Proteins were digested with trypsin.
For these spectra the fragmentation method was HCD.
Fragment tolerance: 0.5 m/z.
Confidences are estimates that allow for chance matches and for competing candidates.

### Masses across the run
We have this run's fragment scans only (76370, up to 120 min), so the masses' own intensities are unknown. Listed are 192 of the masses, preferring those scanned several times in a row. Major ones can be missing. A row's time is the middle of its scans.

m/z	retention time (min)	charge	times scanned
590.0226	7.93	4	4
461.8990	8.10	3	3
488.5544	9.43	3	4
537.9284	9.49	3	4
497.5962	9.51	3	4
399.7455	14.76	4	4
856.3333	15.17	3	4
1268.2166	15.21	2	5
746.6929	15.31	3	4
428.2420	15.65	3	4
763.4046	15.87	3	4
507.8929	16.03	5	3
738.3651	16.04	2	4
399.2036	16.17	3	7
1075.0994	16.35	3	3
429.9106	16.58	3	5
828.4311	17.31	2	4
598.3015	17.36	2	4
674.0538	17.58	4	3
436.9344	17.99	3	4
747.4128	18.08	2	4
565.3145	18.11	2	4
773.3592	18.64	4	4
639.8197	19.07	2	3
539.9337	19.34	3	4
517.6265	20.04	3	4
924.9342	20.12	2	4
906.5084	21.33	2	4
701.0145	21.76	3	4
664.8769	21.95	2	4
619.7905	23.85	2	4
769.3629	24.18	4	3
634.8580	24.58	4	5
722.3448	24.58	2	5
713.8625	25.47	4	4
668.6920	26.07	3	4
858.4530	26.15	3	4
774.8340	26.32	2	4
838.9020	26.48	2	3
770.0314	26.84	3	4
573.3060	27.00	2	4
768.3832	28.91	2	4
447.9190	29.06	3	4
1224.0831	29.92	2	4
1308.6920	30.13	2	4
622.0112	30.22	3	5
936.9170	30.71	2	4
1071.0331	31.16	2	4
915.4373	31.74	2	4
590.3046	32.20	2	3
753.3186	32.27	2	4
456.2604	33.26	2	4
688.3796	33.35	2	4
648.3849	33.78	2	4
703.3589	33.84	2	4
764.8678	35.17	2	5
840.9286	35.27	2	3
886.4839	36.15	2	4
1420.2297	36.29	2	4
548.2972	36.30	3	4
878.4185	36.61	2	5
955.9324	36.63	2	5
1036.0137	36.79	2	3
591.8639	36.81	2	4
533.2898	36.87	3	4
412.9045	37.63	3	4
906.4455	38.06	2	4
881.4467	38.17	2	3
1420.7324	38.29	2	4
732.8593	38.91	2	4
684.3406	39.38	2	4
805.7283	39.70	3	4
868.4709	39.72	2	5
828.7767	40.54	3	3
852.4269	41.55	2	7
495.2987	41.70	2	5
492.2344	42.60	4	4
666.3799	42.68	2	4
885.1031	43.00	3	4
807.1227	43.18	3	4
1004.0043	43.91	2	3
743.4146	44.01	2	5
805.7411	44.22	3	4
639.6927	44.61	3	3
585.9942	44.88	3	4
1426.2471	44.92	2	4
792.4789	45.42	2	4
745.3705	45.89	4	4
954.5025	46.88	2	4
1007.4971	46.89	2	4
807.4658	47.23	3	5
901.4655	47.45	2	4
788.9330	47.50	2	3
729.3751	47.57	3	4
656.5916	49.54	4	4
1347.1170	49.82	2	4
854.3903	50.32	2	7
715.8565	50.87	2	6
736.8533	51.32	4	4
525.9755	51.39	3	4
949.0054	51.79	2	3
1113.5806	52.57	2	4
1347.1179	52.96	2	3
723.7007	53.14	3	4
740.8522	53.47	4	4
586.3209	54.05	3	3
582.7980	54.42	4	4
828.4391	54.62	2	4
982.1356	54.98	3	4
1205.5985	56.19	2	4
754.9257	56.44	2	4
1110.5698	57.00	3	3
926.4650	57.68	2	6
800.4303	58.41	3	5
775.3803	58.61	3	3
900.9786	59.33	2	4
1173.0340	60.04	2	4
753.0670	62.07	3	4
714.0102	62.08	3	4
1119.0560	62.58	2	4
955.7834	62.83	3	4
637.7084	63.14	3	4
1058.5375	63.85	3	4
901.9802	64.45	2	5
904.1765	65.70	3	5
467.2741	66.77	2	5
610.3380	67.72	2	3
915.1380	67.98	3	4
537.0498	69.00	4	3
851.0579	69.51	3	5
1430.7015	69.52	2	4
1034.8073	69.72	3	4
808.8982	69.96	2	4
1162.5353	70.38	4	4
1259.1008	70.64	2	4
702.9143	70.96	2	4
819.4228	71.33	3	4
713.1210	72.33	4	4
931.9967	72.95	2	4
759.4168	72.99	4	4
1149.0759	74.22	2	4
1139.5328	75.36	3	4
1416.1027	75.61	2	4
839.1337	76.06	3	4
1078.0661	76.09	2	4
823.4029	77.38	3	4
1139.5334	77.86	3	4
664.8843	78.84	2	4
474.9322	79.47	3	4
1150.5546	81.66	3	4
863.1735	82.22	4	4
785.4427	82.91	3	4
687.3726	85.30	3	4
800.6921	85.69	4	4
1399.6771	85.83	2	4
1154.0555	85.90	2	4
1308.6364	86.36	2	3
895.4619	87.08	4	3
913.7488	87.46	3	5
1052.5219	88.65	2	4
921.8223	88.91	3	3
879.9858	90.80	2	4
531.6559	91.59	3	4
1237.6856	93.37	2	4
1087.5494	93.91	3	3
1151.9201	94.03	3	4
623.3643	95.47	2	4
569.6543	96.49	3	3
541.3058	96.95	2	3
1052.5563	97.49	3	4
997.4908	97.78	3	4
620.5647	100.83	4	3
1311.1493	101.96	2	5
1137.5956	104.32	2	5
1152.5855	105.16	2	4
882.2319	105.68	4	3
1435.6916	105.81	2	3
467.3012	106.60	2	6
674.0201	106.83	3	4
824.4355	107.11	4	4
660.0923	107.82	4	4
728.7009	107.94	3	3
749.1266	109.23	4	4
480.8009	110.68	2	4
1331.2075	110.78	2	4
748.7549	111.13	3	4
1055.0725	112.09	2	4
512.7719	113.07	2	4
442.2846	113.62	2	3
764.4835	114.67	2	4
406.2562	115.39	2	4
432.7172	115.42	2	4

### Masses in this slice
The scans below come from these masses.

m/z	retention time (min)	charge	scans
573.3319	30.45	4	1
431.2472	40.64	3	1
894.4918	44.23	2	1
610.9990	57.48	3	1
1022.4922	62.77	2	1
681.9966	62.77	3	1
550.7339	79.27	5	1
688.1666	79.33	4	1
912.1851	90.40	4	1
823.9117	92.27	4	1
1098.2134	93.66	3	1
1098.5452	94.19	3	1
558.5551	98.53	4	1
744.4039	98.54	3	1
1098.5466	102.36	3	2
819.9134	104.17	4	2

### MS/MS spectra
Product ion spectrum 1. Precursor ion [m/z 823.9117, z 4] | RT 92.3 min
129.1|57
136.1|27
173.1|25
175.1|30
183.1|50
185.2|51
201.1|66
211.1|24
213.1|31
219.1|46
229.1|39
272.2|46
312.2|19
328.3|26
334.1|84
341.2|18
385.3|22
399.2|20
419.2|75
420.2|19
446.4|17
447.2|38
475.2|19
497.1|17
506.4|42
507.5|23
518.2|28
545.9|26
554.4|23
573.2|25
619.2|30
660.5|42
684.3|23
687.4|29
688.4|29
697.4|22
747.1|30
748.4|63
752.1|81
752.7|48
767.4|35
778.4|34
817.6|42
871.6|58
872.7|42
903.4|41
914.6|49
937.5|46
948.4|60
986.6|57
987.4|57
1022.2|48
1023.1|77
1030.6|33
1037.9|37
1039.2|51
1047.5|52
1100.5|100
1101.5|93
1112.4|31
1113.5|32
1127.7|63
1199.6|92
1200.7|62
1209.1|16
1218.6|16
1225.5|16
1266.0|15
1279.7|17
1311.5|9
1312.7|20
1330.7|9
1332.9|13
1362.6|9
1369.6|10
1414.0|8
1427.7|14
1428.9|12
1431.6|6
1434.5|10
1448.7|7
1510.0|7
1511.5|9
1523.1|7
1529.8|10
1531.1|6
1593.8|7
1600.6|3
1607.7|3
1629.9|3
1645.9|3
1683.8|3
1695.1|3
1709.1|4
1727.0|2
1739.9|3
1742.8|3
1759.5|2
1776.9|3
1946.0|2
Suggested sequence: IVGDLAQFM(ox)VQNGLSRAEAEAQAEELSFPR, probability 99%
Ion assignments:
y1	175.1
a2	185.2
b2	213.1
y2	272.2
b4	385.3
y3	419.2
y3 M+1	420.2
y8++	475.2
y4	506.4
b10++	545.9
y5	619.2
b7	697.4
y6	748.4
y8	948.4
y19++	1037.9
b23++	1209.1
b11	1218.6
y22++	1225.5
y12-NH3	1330.7
b12	1332.9
y24++	1362.6
b28++	1511.5
y14-H2O	1529.8
b18	1946.0

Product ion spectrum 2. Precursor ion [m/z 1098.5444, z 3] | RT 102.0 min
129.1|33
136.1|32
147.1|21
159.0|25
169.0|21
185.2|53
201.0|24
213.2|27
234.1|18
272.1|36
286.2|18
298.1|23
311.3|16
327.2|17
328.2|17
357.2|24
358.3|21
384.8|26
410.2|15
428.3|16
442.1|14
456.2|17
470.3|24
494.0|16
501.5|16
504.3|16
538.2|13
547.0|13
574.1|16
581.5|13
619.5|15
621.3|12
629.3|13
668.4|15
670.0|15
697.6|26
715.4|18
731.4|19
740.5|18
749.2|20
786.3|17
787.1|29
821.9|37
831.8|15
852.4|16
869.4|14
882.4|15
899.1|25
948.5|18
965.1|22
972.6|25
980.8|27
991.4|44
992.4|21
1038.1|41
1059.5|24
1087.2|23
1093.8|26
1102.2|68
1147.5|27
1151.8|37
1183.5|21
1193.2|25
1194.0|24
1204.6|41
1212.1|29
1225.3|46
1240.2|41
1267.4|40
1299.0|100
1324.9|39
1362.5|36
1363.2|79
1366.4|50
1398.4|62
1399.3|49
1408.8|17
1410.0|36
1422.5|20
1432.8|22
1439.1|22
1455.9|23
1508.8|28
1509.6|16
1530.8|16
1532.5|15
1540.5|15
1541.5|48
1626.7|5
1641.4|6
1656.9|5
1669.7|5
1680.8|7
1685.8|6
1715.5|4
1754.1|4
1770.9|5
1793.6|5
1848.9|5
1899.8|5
Suggested sequence: IVGDLAQFM(ox)VQN(deam)GLSRAEAEAQAEELSFPR, probability 45%; or IVGDLAQFM(ox)VQNGLSRAEAEAQAEELSFPR at M+1, probability 30%; or IVGDLAQFM(ox)VQ(deam)NGLSRAEAEAQAEELSFPR, probability 15%; or IVGDLAQ(deam)FM(ox)VQNGLSRAEAEAQAEELSFPR, probability 5%
Ion assignments (top candidate):
a2	185.2
b2	213.2
y2	272.1
a4	357.2
a5	470.3
y5	619.5
b7	697.6
y6-NH3	731.4
b15-H2O++	787.1
y15++	852.4
y8	948.5
b9	991.4
b9 M+1	992.4
y9-NH3	1059.5
y10	1147.5
y21++	1151.8
y22++	1225.3
y23++	1299.0
y24++	1363.2
y25++	1398.4
y28++	1541.5
y15-H2O	1685.8

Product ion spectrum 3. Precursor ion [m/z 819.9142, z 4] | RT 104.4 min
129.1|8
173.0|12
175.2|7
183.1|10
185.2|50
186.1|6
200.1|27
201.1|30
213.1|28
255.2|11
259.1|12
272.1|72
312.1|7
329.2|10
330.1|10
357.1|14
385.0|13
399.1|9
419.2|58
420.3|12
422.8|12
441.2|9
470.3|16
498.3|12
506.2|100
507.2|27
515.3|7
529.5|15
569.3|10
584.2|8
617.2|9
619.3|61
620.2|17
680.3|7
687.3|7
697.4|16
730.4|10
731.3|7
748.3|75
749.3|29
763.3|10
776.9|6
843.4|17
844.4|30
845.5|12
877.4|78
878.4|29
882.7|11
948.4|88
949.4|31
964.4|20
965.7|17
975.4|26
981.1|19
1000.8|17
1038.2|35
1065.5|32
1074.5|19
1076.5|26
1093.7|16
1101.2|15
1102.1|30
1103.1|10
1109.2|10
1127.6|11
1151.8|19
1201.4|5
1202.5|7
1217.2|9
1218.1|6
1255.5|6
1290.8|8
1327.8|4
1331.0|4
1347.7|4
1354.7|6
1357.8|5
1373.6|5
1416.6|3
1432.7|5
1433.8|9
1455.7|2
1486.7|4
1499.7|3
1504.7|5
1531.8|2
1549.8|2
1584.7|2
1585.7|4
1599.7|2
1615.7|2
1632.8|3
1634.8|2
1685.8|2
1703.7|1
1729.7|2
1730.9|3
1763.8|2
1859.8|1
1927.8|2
Compared with scan 1, the neutral mass is about 15.99 Da lighter. Shared peaks include scan 1's y1, y2, y3, y4, y5, y6, y8 and y19++. Shifted by that mass, divided by the ion's charge: that scan's b11 to 1202.5, y22++ to 1217.2, y24++ to 1354.7.
Suggested sequence: IVGDLAQFMVQNGLSRAEAEAQAEELSFPR, probability 99%
Ion assignments:
y1	175.2
a2	185.2
b2	213.1
y2	272.1
b4	385.0
y3	419.2
y3 M+1	420.3
b8++	422.8
a5	470.3
b5	498.3
y4	506.2
y4 M+1	507.2
b6	569.3
y5	619.3
y5 M+1	620.2
b7-NH3	680.3
b7	697.4
y6-H2O	730.4
y6	748.3
y6 M+1	749.3
y15-H2O++	843.4
b8	844.4
b8 M+1	845.5
y7	877.4
y7 M+1	878.4
y8	948.4
y8 M+1	949.4
b18++	965.7
b9	975.4
y18++	981.1
b19++	1000.8
y19++	1038.2
b20++	1065.5
b10	1074.5
y9	1076.5
b21++	1101.2
y20++	1102.1
y21++	1151.8
b11	1202.5
y22++	1217.2
y23++	1290.8
y12	1347.7
y24++	1354.7
b13	1373.6
b14	1486.7
y27++	1504.7

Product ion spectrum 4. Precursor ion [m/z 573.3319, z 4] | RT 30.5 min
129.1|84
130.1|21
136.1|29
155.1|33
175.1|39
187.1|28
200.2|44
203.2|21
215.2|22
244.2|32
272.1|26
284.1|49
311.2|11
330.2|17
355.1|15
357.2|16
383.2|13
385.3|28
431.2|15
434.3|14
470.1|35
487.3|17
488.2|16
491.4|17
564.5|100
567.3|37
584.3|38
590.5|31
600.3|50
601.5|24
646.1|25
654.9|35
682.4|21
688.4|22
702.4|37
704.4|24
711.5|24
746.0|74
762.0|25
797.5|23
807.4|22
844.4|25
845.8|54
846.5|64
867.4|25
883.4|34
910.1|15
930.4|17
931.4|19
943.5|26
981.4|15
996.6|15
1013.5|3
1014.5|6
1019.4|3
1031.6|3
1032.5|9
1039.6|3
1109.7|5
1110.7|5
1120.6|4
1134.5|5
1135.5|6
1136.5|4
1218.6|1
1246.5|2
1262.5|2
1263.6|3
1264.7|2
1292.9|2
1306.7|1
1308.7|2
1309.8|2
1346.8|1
Suggested sequence: KAVSTLPADVQAKNPWAKPLR, probability 99%
Ion assignments:
y1	175.1
b2	200.2
b5++	244.2
y3	385.3
y7++	434.3
y12+++	470.1
b5	487.3
y8++	491.4
y15+++	564.5
y5-NH3	567.3
y5	584.3
b6	600.3
b6 M+1	601.5
y11++	654.9
y12++	704.4
y13++	762.0
y14++	797.5
y15++	845.8
y7	867.4
b9	883.4
y8	981.4
y18++	996.6
y9	1109.7
y11	1308.7
b13	1309.8

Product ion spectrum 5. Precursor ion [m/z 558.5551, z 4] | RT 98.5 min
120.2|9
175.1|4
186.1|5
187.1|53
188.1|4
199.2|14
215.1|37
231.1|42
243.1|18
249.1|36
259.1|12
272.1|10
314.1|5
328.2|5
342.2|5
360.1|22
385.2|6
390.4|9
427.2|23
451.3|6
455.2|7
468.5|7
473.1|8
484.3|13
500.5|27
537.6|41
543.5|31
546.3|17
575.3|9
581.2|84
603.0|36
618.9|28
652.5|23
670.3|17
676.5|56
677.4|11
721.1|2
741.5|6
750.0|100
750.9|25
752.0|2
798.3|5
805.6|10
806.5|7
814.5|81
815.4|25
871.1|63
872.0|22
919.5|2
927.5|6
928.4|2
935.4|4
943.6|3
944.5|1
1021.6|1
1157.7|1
Suggested sequence: EFTLLEFFLRHQGEVLPR, probability 99%
Ion assignments:
immonium F	120.2
y1	175.1
y4++	243.1
a2	249.1
b2-H2O	259.1
y2	272.1
b3-H2O	360.1
y3	385.2
y11+++	451.3
y8++	468.5
y4	484.3
y12+++	500.5
y13+++	543.5
y9++	546.3
y14+++	581.2
y10++	603.0
y15+++	618.9
y16+++ or y6-H2O	652.5
y6	670.3
y11++	676.5
y12++	750.0
y7	798.3
y13-H2O++	805.6
y13++	814.5
y14++	871.1
y15++	927.5
y8	935.4

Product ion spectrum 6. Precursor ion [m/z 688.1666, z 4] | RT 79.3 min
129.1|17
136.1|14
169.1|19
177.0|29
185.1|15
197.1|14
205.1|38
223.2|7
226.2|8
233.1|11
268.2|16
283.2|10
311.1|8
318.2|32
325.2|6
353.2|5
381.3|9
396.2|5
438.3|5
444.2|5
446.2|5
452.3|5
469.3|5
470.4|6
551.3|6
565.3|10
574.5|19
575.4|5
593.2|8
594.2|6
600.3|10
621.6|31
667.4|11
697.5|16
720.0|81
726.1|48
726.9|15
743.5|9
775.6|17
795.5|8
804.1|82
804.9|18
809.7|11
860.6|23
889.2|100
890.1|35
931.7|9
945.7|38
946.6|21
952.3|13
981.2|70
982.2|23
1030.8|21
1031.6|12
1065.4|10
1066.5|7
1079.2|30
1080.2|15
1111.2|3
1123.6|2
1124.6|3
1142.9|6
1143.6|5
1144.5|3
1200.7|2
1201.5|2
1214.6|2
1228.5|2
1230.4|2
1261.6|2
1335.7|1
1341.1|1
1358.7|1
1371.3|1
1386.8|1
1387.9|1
Suggested sequence: GFLFGAPVALGLGVGFVPVRKPGKLPR, probability 99%
Ion assignments:
a2	177.0
b2	205.1
b4++	233.1
b3	318.2
a6	565.3
y10++ or y16+++	574.5
b6	593.2
y6	667.4
y12++	697.5
y21+++	720.0
y13++	726.1
b16-H2O++ or y22+++	743.5
y14++	775.6
y7	795.5
y15++	804.1
b9 or y16++	860.6
y17++	889.2
y18++	945.7
y19++	981.2
y20++ or b11	1030.8
y21++	1079.2
b12	1143.6
b12 M+1	1144.5
b13	1200.7
b13 M+1	1201.5

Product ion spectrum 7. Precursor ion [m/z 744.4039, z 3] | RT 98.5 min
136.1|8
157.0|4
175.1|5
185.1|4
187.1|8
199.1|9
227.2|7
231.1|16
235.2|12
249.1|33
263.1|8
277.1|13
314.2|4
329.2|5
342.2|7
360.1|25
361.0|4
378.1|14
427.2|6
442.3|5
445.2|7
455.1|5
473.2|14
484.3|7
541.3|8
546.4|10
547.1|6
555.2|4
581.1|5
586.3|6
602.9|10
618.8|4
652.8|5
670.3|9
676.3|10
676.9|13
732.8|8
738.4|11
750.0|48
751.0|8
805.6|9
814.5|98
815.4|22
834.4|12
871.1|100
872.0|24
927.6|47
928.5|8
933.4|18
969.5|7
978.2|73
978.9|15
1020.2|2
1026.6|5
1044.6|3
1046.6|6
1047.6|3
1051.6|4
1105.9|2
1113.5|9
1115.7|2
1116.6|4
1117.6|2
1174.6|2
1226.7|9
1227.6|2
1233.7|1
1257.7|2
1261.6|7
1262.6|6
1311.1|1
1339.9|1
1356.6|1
The same neutral mass as scan 5, at another charge and at about the same time. Recurring here: scan 5's y9++, y10++, y11++, y12++, y13++, y14++, y14+++ and y15++.
Suggested sequence: EFTLLEFFLRHQGEVLPR, probability 99%
Ion assignments:
y1-H2O	157.0
y1	175.1
a2	249.1
b2	277.1
b3-H2O	360.1
b3-H2O M+1	361.0
b3	378.1
b4-H2O	473.2
y4	484.3
y9++	546.4
y14+++	581.1
b5-H2O	586.3
y10++	602.9
y6	670.3
y11++	676.9
precursor-H2O+++	738.4
y12++	750.0
y13-H2O++	805.6
y13++	814.5
y14++	871.1
y15++	927.6
y16++	978.2
b17-H2O++	1020.2
y17++	1051.6

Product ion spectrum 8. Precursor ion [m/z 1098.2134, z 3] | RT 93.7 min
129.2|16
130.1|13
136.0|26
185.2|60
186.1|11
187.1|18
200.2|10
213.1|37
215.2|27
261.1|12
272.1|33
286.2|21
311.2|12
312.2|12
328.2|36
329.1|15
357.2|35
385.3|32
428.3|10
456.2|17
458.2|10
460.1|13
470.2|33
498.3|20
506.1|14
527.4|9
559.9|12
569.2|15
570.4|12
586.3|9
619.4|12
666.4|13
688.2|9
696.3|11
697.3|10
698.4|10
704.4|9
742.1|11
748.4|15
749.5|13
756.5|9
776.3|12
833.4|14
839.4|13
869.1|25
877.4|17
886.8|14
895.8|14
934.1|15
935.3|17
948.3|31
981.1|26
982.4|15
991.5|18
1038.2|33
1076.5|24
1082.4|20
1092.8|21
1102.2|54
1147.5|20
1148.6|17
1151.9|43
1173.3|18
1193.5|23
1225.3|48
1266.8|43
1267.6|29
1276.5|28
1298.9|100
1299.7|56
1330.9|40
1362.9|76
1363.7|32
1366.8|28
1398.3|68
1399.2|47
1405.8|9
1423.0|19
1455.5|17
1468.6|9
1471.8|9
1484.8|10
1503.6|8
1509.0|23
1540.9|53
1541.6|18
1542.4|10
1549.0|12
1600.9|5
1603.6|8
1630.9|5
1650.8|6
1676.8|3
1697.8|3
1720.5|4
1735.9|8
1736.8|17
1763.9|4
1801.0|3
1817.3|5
The same neutral mass as scan 1, in a different charge state. The peaks in common include scan 1's y2, y4, y5, y6, y8, y19++, y22++ and y24++.
Suggested sequence: IVGDLAQFM(ox)VQNGLSRAEAEAQAEELSFPR, probability 98%
Ion assignments:
a2	185.2
b2	213.1
y2	272.1
a4	357.2
b4	385.3
a5	470.2
b5	498.3
y4	506.1
b6	569.2
y5	619.4
y6	748.4
y7	877.4
y16++	895.8
y8	948.3
y18++	981.1
b9	991.5
y19++	1038.2
y9	1076.5
y20++	1102.2
y10	1147.5
y10 M+1	1148.6
y21++	1151.9
b22++	1173.3
y22++	1225.3
y11	1276.5
y23++	1298.9
y24++	1362.9
y25++	1398.3
y28++	1540.9

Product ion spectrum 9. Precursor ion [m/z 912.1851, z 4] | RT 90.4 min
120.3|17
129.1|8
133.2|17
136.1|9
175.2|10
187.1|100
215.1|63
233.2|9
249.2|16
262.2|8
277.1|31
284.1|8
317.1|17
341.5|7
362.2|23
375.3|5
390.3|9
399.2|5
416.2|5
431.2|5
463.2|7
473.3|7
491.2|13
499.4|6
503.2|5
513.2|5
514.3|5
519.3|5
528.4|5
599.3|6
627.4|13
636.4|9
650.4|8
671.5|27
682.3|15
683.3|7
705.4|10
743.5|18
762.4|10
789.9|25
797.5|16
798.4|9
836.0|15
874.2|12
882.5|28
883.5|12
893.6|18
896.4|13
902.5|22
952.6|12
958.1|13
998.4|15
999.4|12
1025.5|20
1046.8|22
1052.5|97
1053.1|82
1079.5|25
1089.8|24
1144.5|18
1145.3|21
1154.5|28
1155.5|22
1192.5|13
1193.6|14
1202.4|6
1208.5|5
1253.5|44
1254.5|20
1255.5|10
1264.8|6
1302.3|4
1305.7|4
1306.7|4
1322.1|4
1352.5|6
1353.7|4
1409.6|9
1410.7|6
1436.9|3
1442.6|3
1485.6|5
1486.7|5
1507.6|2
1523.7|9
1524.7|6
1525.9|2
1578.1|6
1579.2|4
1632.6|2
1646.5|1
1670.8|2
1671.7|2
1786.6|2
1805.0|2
Suggested sequence: TLFEPGEMVRVNDGPFADFNGVVEEVDYEKSR, probability 99%
Ion assignments:
immonium Y	136.1
y1	175.2
a2	187.1
b2	215.1
y2	262.2
b3	362.2
y3	390.3
y6++	399.2
a4	463.2
b4-H2O	473.3
b4	491.2
y8++	513.2
y4	519.3
y10++ or b6-H2O	627.4
y5	682.3
y5 M+1	683.3
y12++	705.4
y13++	762.4
y6	797.5
y6 M+1	798.4
y14++	836.0
y15++	893.6
y7	896.4
y25+++	958.1
y8	1025.5
y28+++	1052.5
y19++	1079.5
y30+++	1144.5
y9	1154.5
y9 M+1	1155.5
y10	1253.5
y10 M+1	1254.5
b24-H2O++	1302.3
y23++	1322.1
y11	1352.5
y12	1409.6
y12 M+1	1410.7
y25++	1436.9
y13	1523.7
y13 M+1	1524.7
y28++	1578.1
y14	1670.8
y14 M+1	1671.7

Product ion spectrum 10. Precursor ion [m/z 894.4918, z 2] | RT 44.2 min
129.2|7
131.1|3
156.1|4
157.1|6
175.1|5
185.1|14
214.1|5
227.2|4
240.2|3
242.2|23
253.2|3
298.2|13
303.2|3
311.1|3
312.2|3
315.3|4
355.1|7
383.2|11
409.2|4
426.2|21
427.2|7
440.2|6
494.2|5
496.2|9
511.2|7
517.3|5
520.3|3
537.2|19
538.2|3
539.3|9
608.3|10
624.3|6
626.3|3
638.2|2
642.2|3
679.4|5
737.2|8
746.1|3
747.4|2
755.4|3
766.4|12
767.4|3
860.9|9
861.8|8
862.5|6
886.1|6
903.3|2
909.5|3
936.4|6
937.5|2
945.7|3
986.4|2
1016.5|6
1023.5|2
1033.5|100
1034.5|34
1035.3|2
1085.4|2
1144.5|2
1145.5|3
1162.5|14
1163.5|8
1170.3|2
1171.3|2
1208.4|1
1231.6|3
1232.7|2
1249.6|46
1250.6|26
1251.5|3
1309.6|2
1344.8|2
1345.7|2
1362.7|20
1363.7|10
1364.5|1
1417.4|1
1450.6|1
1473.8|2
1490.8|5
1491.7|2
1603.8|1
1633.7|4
Suggested sequence: ALLQISEPGLSAAPHQR, probability 99%
Ion assignments:
y1	175.1
b2	185.1
b3	298.2
y2	303.2
b4-NH3	409.2
b4	426.2
b4 M+1	427.2
y3	440.2
a5	511.2
y10++	517.3
y4-NH3	520.3
y4	537.2
y4 M+1	538.2
b5	539.3
y5 or b6-H2O	608.3
b6	626.3
y6	679.4
b7	755.4
y7	766.4
y7 M+1	767.4
b9	909.5
y9	936.4
y9 M+1	937.5
y10-NH3	1016.5
y10	1033.5
y10 M+1	1034.5
y11-H2O	1144.5
y11-NH3	1145.5
y11	1162.5
y12-H2O	1231.6
y12-H2O M+1	1232.7
y12	1249.6
y12 M+1	1250.6
y13-NH3	1345.7
y13	1362.7
y13 M+1	1363.7
y14	1490.8
y14 M+1	1491.7
y15	1603.8

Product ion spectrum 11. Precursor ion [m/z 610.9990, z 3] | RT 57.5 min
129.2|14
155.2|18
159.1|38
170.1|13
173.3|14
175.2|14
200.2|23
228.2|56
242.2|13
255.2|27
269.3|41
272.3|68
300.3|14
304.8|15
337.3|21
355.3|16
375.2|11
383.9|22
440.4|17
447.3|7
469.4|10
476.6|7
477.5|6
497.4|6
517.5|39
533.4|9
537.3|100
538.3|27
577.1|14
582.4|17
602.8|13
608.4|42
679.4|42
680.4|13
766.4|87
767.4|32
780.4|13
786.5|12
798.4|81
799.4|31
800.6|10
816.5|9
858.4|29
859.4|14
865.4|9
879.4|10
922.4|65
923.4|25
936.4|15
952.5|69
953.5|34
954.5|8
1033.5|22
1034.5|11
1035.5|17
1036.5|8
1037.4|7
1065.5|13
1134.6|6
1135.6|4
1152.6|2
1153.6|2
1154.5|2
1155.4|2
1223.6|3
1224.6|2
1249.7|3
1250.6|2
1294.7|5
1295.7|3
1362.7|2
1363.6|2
Compared with scan 10, the neutral mass is about 43.01 Da heavier. Shared peaks include that scan's y4, y6, y7, y9, y10, y10++, y12 and y13. Moved by the same mass: scan 10's b2 to 228.2, b5 to 582.4, b7 to 798.4, b9 to 952.5.
Suggested sequence: (carb)-ALLQISEPGLSAAPHQR, probability 85%; or none of these, probability 15%
Ion assignments:
y1	175.2
a2	200.2
b2	228.2
y4++	269.3
y5++	304.8
y7++	383.9
y8++ or y3	440.4
b9++	476.6
y10++	517.5
b10++	533.4
y4	537.3
y4 M+1	538.3
b11++	577.1
b5	582.4
y5	608.4
y6	679.4
y6 M+1	680.4
y7	766.4
y7 M+1	767.4
b7-H2O	780.4
b7	798.4
b7 M+1	799.4
y8	879.4
y9	936.4
b9	952.5
b9 M+1	953.5
y10	1033.5
y10 M+1	1034.5
b10	1065.5
b11-H2O	1134.6
b11	1152.6
b11 M+1	1153.6
b12	1223.6
b12 M+1	1224.6
y12	1249.7
y12 M+1	1250.6
b13	1294.7
b13 M+1	1295.7
y13	1362.7
y13 M+1	1363.6

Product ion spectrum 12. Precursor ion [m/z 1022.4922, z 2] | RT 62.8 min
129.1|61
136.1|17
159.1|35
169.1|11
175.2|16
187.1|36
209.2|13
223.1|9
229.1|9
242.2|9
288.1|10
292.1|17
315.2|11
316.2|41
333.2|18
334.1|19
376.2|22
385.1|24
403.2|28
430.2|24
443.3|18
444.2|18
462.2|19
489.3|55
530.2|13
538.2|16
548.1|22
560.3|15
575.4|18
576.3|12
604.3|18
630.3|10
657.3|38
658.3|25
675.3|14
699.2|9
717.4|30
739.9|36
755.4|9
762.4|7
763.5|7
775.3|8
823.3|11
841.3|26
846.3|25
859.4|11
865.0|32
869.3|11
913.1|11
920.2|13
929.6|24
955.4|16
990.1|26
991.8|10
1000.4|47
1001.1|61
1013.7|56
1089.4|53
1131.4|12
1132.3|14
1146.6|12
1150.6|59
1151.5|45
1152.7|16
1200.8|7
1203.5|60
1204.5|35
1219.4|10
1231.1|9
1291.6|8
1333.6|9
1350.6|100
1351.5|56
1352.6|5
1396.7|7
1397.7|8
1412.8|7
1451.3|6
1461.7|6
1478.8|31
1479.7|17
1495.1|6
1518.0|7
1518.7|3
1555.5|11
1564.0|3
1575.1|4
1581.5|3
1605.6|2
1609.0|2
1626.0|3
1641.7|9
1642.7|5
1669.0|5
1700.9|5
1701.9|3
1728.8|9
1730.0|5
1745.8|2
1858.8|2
Suggested sequence: SVESYKFNGWELDINSR, probability 99%
Ion assignments:
immonium Y	136.1
b2-H2O	169.1
y1	175.2
b2	187.1
a3	288.1
b3	316.2
y3	376.2
b4-H2O	385.1
b4	403.2
y4	489.3
a5	538.2
b5-H2O	548.1
y5	604.3
y6	717.4
y12++	739.9
b7-H2O	823.3
b7	841.3
y7	846.3
y14++	865.0
y15++	929.6
b8	955.4
precursor-H2O++	1013.7
y9	1089.4
y10	1203.5
y10 M+1	1204.5
y11-NH3	1333.6
y11	1350.6
y11 M+1	1351.5
a12	1412.8
y12-NH3	1461.7
y12	1478.8
y12 M+1	1479.7
b13	1555.5
y13	1641.7
y13 M+1	1642.7
b14	1669.0
y14	1728.8
y14 M+1	1730.0

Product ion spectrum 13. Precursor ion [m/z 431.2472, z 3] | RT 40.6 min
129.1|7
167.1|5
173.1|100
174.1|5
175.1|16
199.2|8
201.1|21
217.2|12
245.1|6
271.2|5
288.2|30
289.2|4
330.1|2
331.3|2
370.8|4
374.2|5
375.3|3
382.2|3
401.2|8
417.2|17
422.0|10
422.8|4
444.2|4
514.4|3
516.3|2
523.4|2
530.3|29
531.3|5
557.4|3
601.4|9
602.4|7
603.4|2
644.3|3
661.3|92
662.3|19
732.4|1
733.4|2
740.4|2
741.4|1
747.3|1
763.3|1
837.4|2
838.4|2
Suggested sequence: no confident match

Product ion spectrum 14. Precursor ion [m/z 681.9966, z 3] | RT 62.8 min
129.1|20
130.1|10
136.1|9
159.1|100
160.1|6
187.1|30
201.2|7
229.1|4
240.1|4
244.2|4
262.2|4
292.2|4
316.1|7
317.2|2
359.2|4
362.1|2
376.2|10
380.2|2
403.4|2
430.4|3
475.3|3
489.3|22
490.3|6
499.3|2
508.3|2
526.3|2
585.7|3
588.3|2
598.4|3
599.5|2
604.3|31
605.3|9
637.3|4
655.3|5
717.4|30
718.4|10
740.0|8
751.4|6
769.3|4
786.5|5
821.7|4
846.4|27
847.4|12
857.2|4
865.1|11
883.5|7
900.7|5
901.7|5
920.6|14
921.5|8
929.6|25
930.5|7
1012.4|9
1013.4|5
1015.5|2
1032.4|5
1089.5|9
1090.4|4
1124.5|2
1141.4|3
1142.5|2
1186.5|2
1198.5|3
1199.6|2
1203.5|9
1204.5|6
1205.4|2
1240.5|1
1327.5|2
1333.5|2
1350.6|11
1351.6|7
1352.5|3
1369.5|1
Same neutral mass as scan 12, at another charge and at about the same time. The peaks in common include that scan's y6, y7, y9, y10, y11, y12++, y14++ and y15++.
Suggested sequence: SVESYKFNGWELDINSR, probability 99%
Ion assignments:
immonium Y	136.1
immonium W	159.1
b2	187.1
y2-H2O	244.2
y2	262.2
b3	316.1
y3	376.2
y4	489.3
y4 M+1	490.3
y5	604.3
y5 M+1	605.3
b11-H2O++	655.3
y6	717.4
y6 M+1	718.4
y12++	740.0
b13-H2O++	769.3
y7	846.4
y7 M+1	847.4
y14++	865.1
y15-H2O++	920.6
y15++	929.6
b9	1012.4
b9 M+1	1013.4
y8-NH3	1015.5
y8	1032.4
y9	1089.5
y9 M+1	1090.4
y10-NH3	1186.5
b10	1198.5
b10 M+1	1199.6
y10	1203.5
y10 M+1	1204.5
b11	1327.5
y11-NH3	1333.5
y11	1350.6
y11 M+1	1351.6

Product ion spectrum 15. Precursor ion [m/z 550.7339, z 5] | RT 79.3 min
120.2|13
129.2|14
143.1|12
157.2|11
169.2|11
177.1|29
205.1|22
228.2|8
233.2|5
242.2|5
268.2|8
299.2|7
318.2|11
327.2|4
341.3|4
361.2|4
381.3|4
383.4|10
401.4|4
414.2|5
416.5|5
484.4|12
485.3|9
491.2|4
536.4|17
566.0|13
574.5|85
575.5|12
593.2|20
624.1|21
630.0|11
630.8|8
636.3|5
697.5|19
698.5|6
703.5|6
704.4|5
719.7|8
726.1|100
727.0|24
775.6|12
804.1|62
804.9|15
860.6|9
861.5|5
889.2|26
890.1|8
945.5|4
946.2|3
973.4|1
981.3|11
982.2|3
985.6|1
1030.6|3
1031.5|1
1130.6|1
Same neutral mass as scan 6, at another charge and at about the same time. Shared peaks include scan 6's b3, b6, y12++, y13++, y14++, y15++, y17++ and y19++.
Suggested sequence: GFLFGAPVALGLGVGFVPVRKPGKLPR, probability 99%
Ion assignments:
immonium F	120.2
y1-H2O	157.2
a2	177.1
b2	205.1
b3	318.2
y13+++	484.4
y15+++	536.4
y10++ or y16+++	574.5
b6	593.2
y11++	624.1
y12++	697.5
y13++	726.1
y14++	775.6
y15++	804.1
y16++ or b9	860.6
y17++	889.2
y19++	981.3

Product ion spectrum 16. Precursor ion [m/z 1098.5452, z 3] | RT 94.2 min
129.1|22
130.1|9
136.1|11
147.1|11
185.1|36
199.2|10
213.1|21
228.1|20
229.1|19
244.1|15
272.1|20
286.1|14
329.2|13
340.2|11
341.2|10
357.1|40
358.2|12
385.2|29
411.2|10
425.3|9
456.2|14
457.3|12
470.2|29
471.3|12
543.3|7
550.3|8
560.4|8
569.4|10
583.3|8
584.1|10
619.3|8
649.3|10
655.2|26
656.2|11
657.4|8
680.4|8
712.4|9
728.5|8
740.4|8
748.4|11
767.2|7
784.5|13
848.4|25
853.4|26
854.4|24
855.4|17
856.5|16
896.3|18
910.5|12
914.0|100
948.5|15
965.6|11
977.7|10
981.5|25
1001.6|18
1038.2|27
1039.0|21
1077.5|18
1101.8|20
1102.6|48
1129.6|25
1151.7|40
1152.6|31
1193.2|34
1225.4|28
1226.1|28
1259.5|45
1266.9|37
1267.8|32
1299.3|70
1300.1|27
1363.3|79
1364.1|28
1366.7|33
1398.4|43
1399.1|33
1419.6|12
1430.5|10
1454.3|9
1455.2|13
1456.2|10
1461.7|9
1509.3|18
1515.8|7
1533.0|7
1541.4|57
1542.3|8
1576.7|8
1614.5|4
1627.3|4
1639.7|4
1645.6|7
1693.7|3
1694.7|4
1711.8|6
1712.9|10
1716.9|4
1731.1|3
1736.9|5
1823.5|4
Against scan 8, the neutral mass is about 1.00 Da heavier. The peaks in common include scan 8's y16++, y18++, y20++, y21++, y23++, y24++, y25++ and y28++.
Suggested sequence: IVGDLAQFM(ox)VQNGLSRAEAEAQ(deam)AEELSFPR, probability 95%
Ion assignments:
a2	185.1
b2	213.1
y2	272.1
b4	385.2
b6	569.4
y5	619.3
b7-NH3	680.4
y6	748.4
y15++	853.4
y16++	896.3
y8	948.5
y18++	981.5
y9	1077.5
y20++	1102.6
y21++	1151.7
y23++	1299.3
y24++	1363.3
y25++	1398.4
y26++	1455.2
y28++	1541.4

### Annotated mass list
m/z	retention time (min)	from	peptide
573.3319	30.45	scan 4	KAVSTLPADVQAKNPWAKPLR
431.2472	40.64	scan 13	not assigned
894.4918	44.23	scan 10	ALLQISEPGLSAAPHQR
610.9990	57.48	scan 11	(carb)-ALLQISEPGLSAAPHQR
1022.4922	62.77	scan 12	SVESYKFNGWELDINSR
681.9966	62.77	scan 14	SVESYKFNGWELDINSR
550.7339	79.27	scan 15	GFLFGAPVALGLGVGFVPVRKPGKLPR
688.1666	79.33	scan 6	GFLFGAPVALGLGVGFVPVRKPGKLPR
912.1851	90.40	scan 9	TLFEPGEMVRVNDGPFADFNGVVEEVDYEKSR
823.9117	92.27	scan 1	IVGDLAQFM(ox)VQNGLSRAEAEAQAEELSFPR
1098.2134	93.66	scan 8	IVGDLAQFM(ox)VQNGLSRAEAEAQAEELSFPR
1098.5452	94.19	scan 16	IVGDLAQFM(ox)VQNGLSRAEAEAQ(deam)AEELSFPR
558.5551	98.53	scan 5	EFTLLEFFLRHQGEVLPR
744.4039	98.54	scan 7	EFTLLEFFLRHQGEVLPR
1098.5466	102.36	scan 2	IVGDLAQFM(ox)VQN(deam)GLSRAEAEAQAEELSFPR (modification uncertain)
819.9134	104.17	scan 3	IVGDLAQFMVQNGLSRAEAEAQAEELSFPR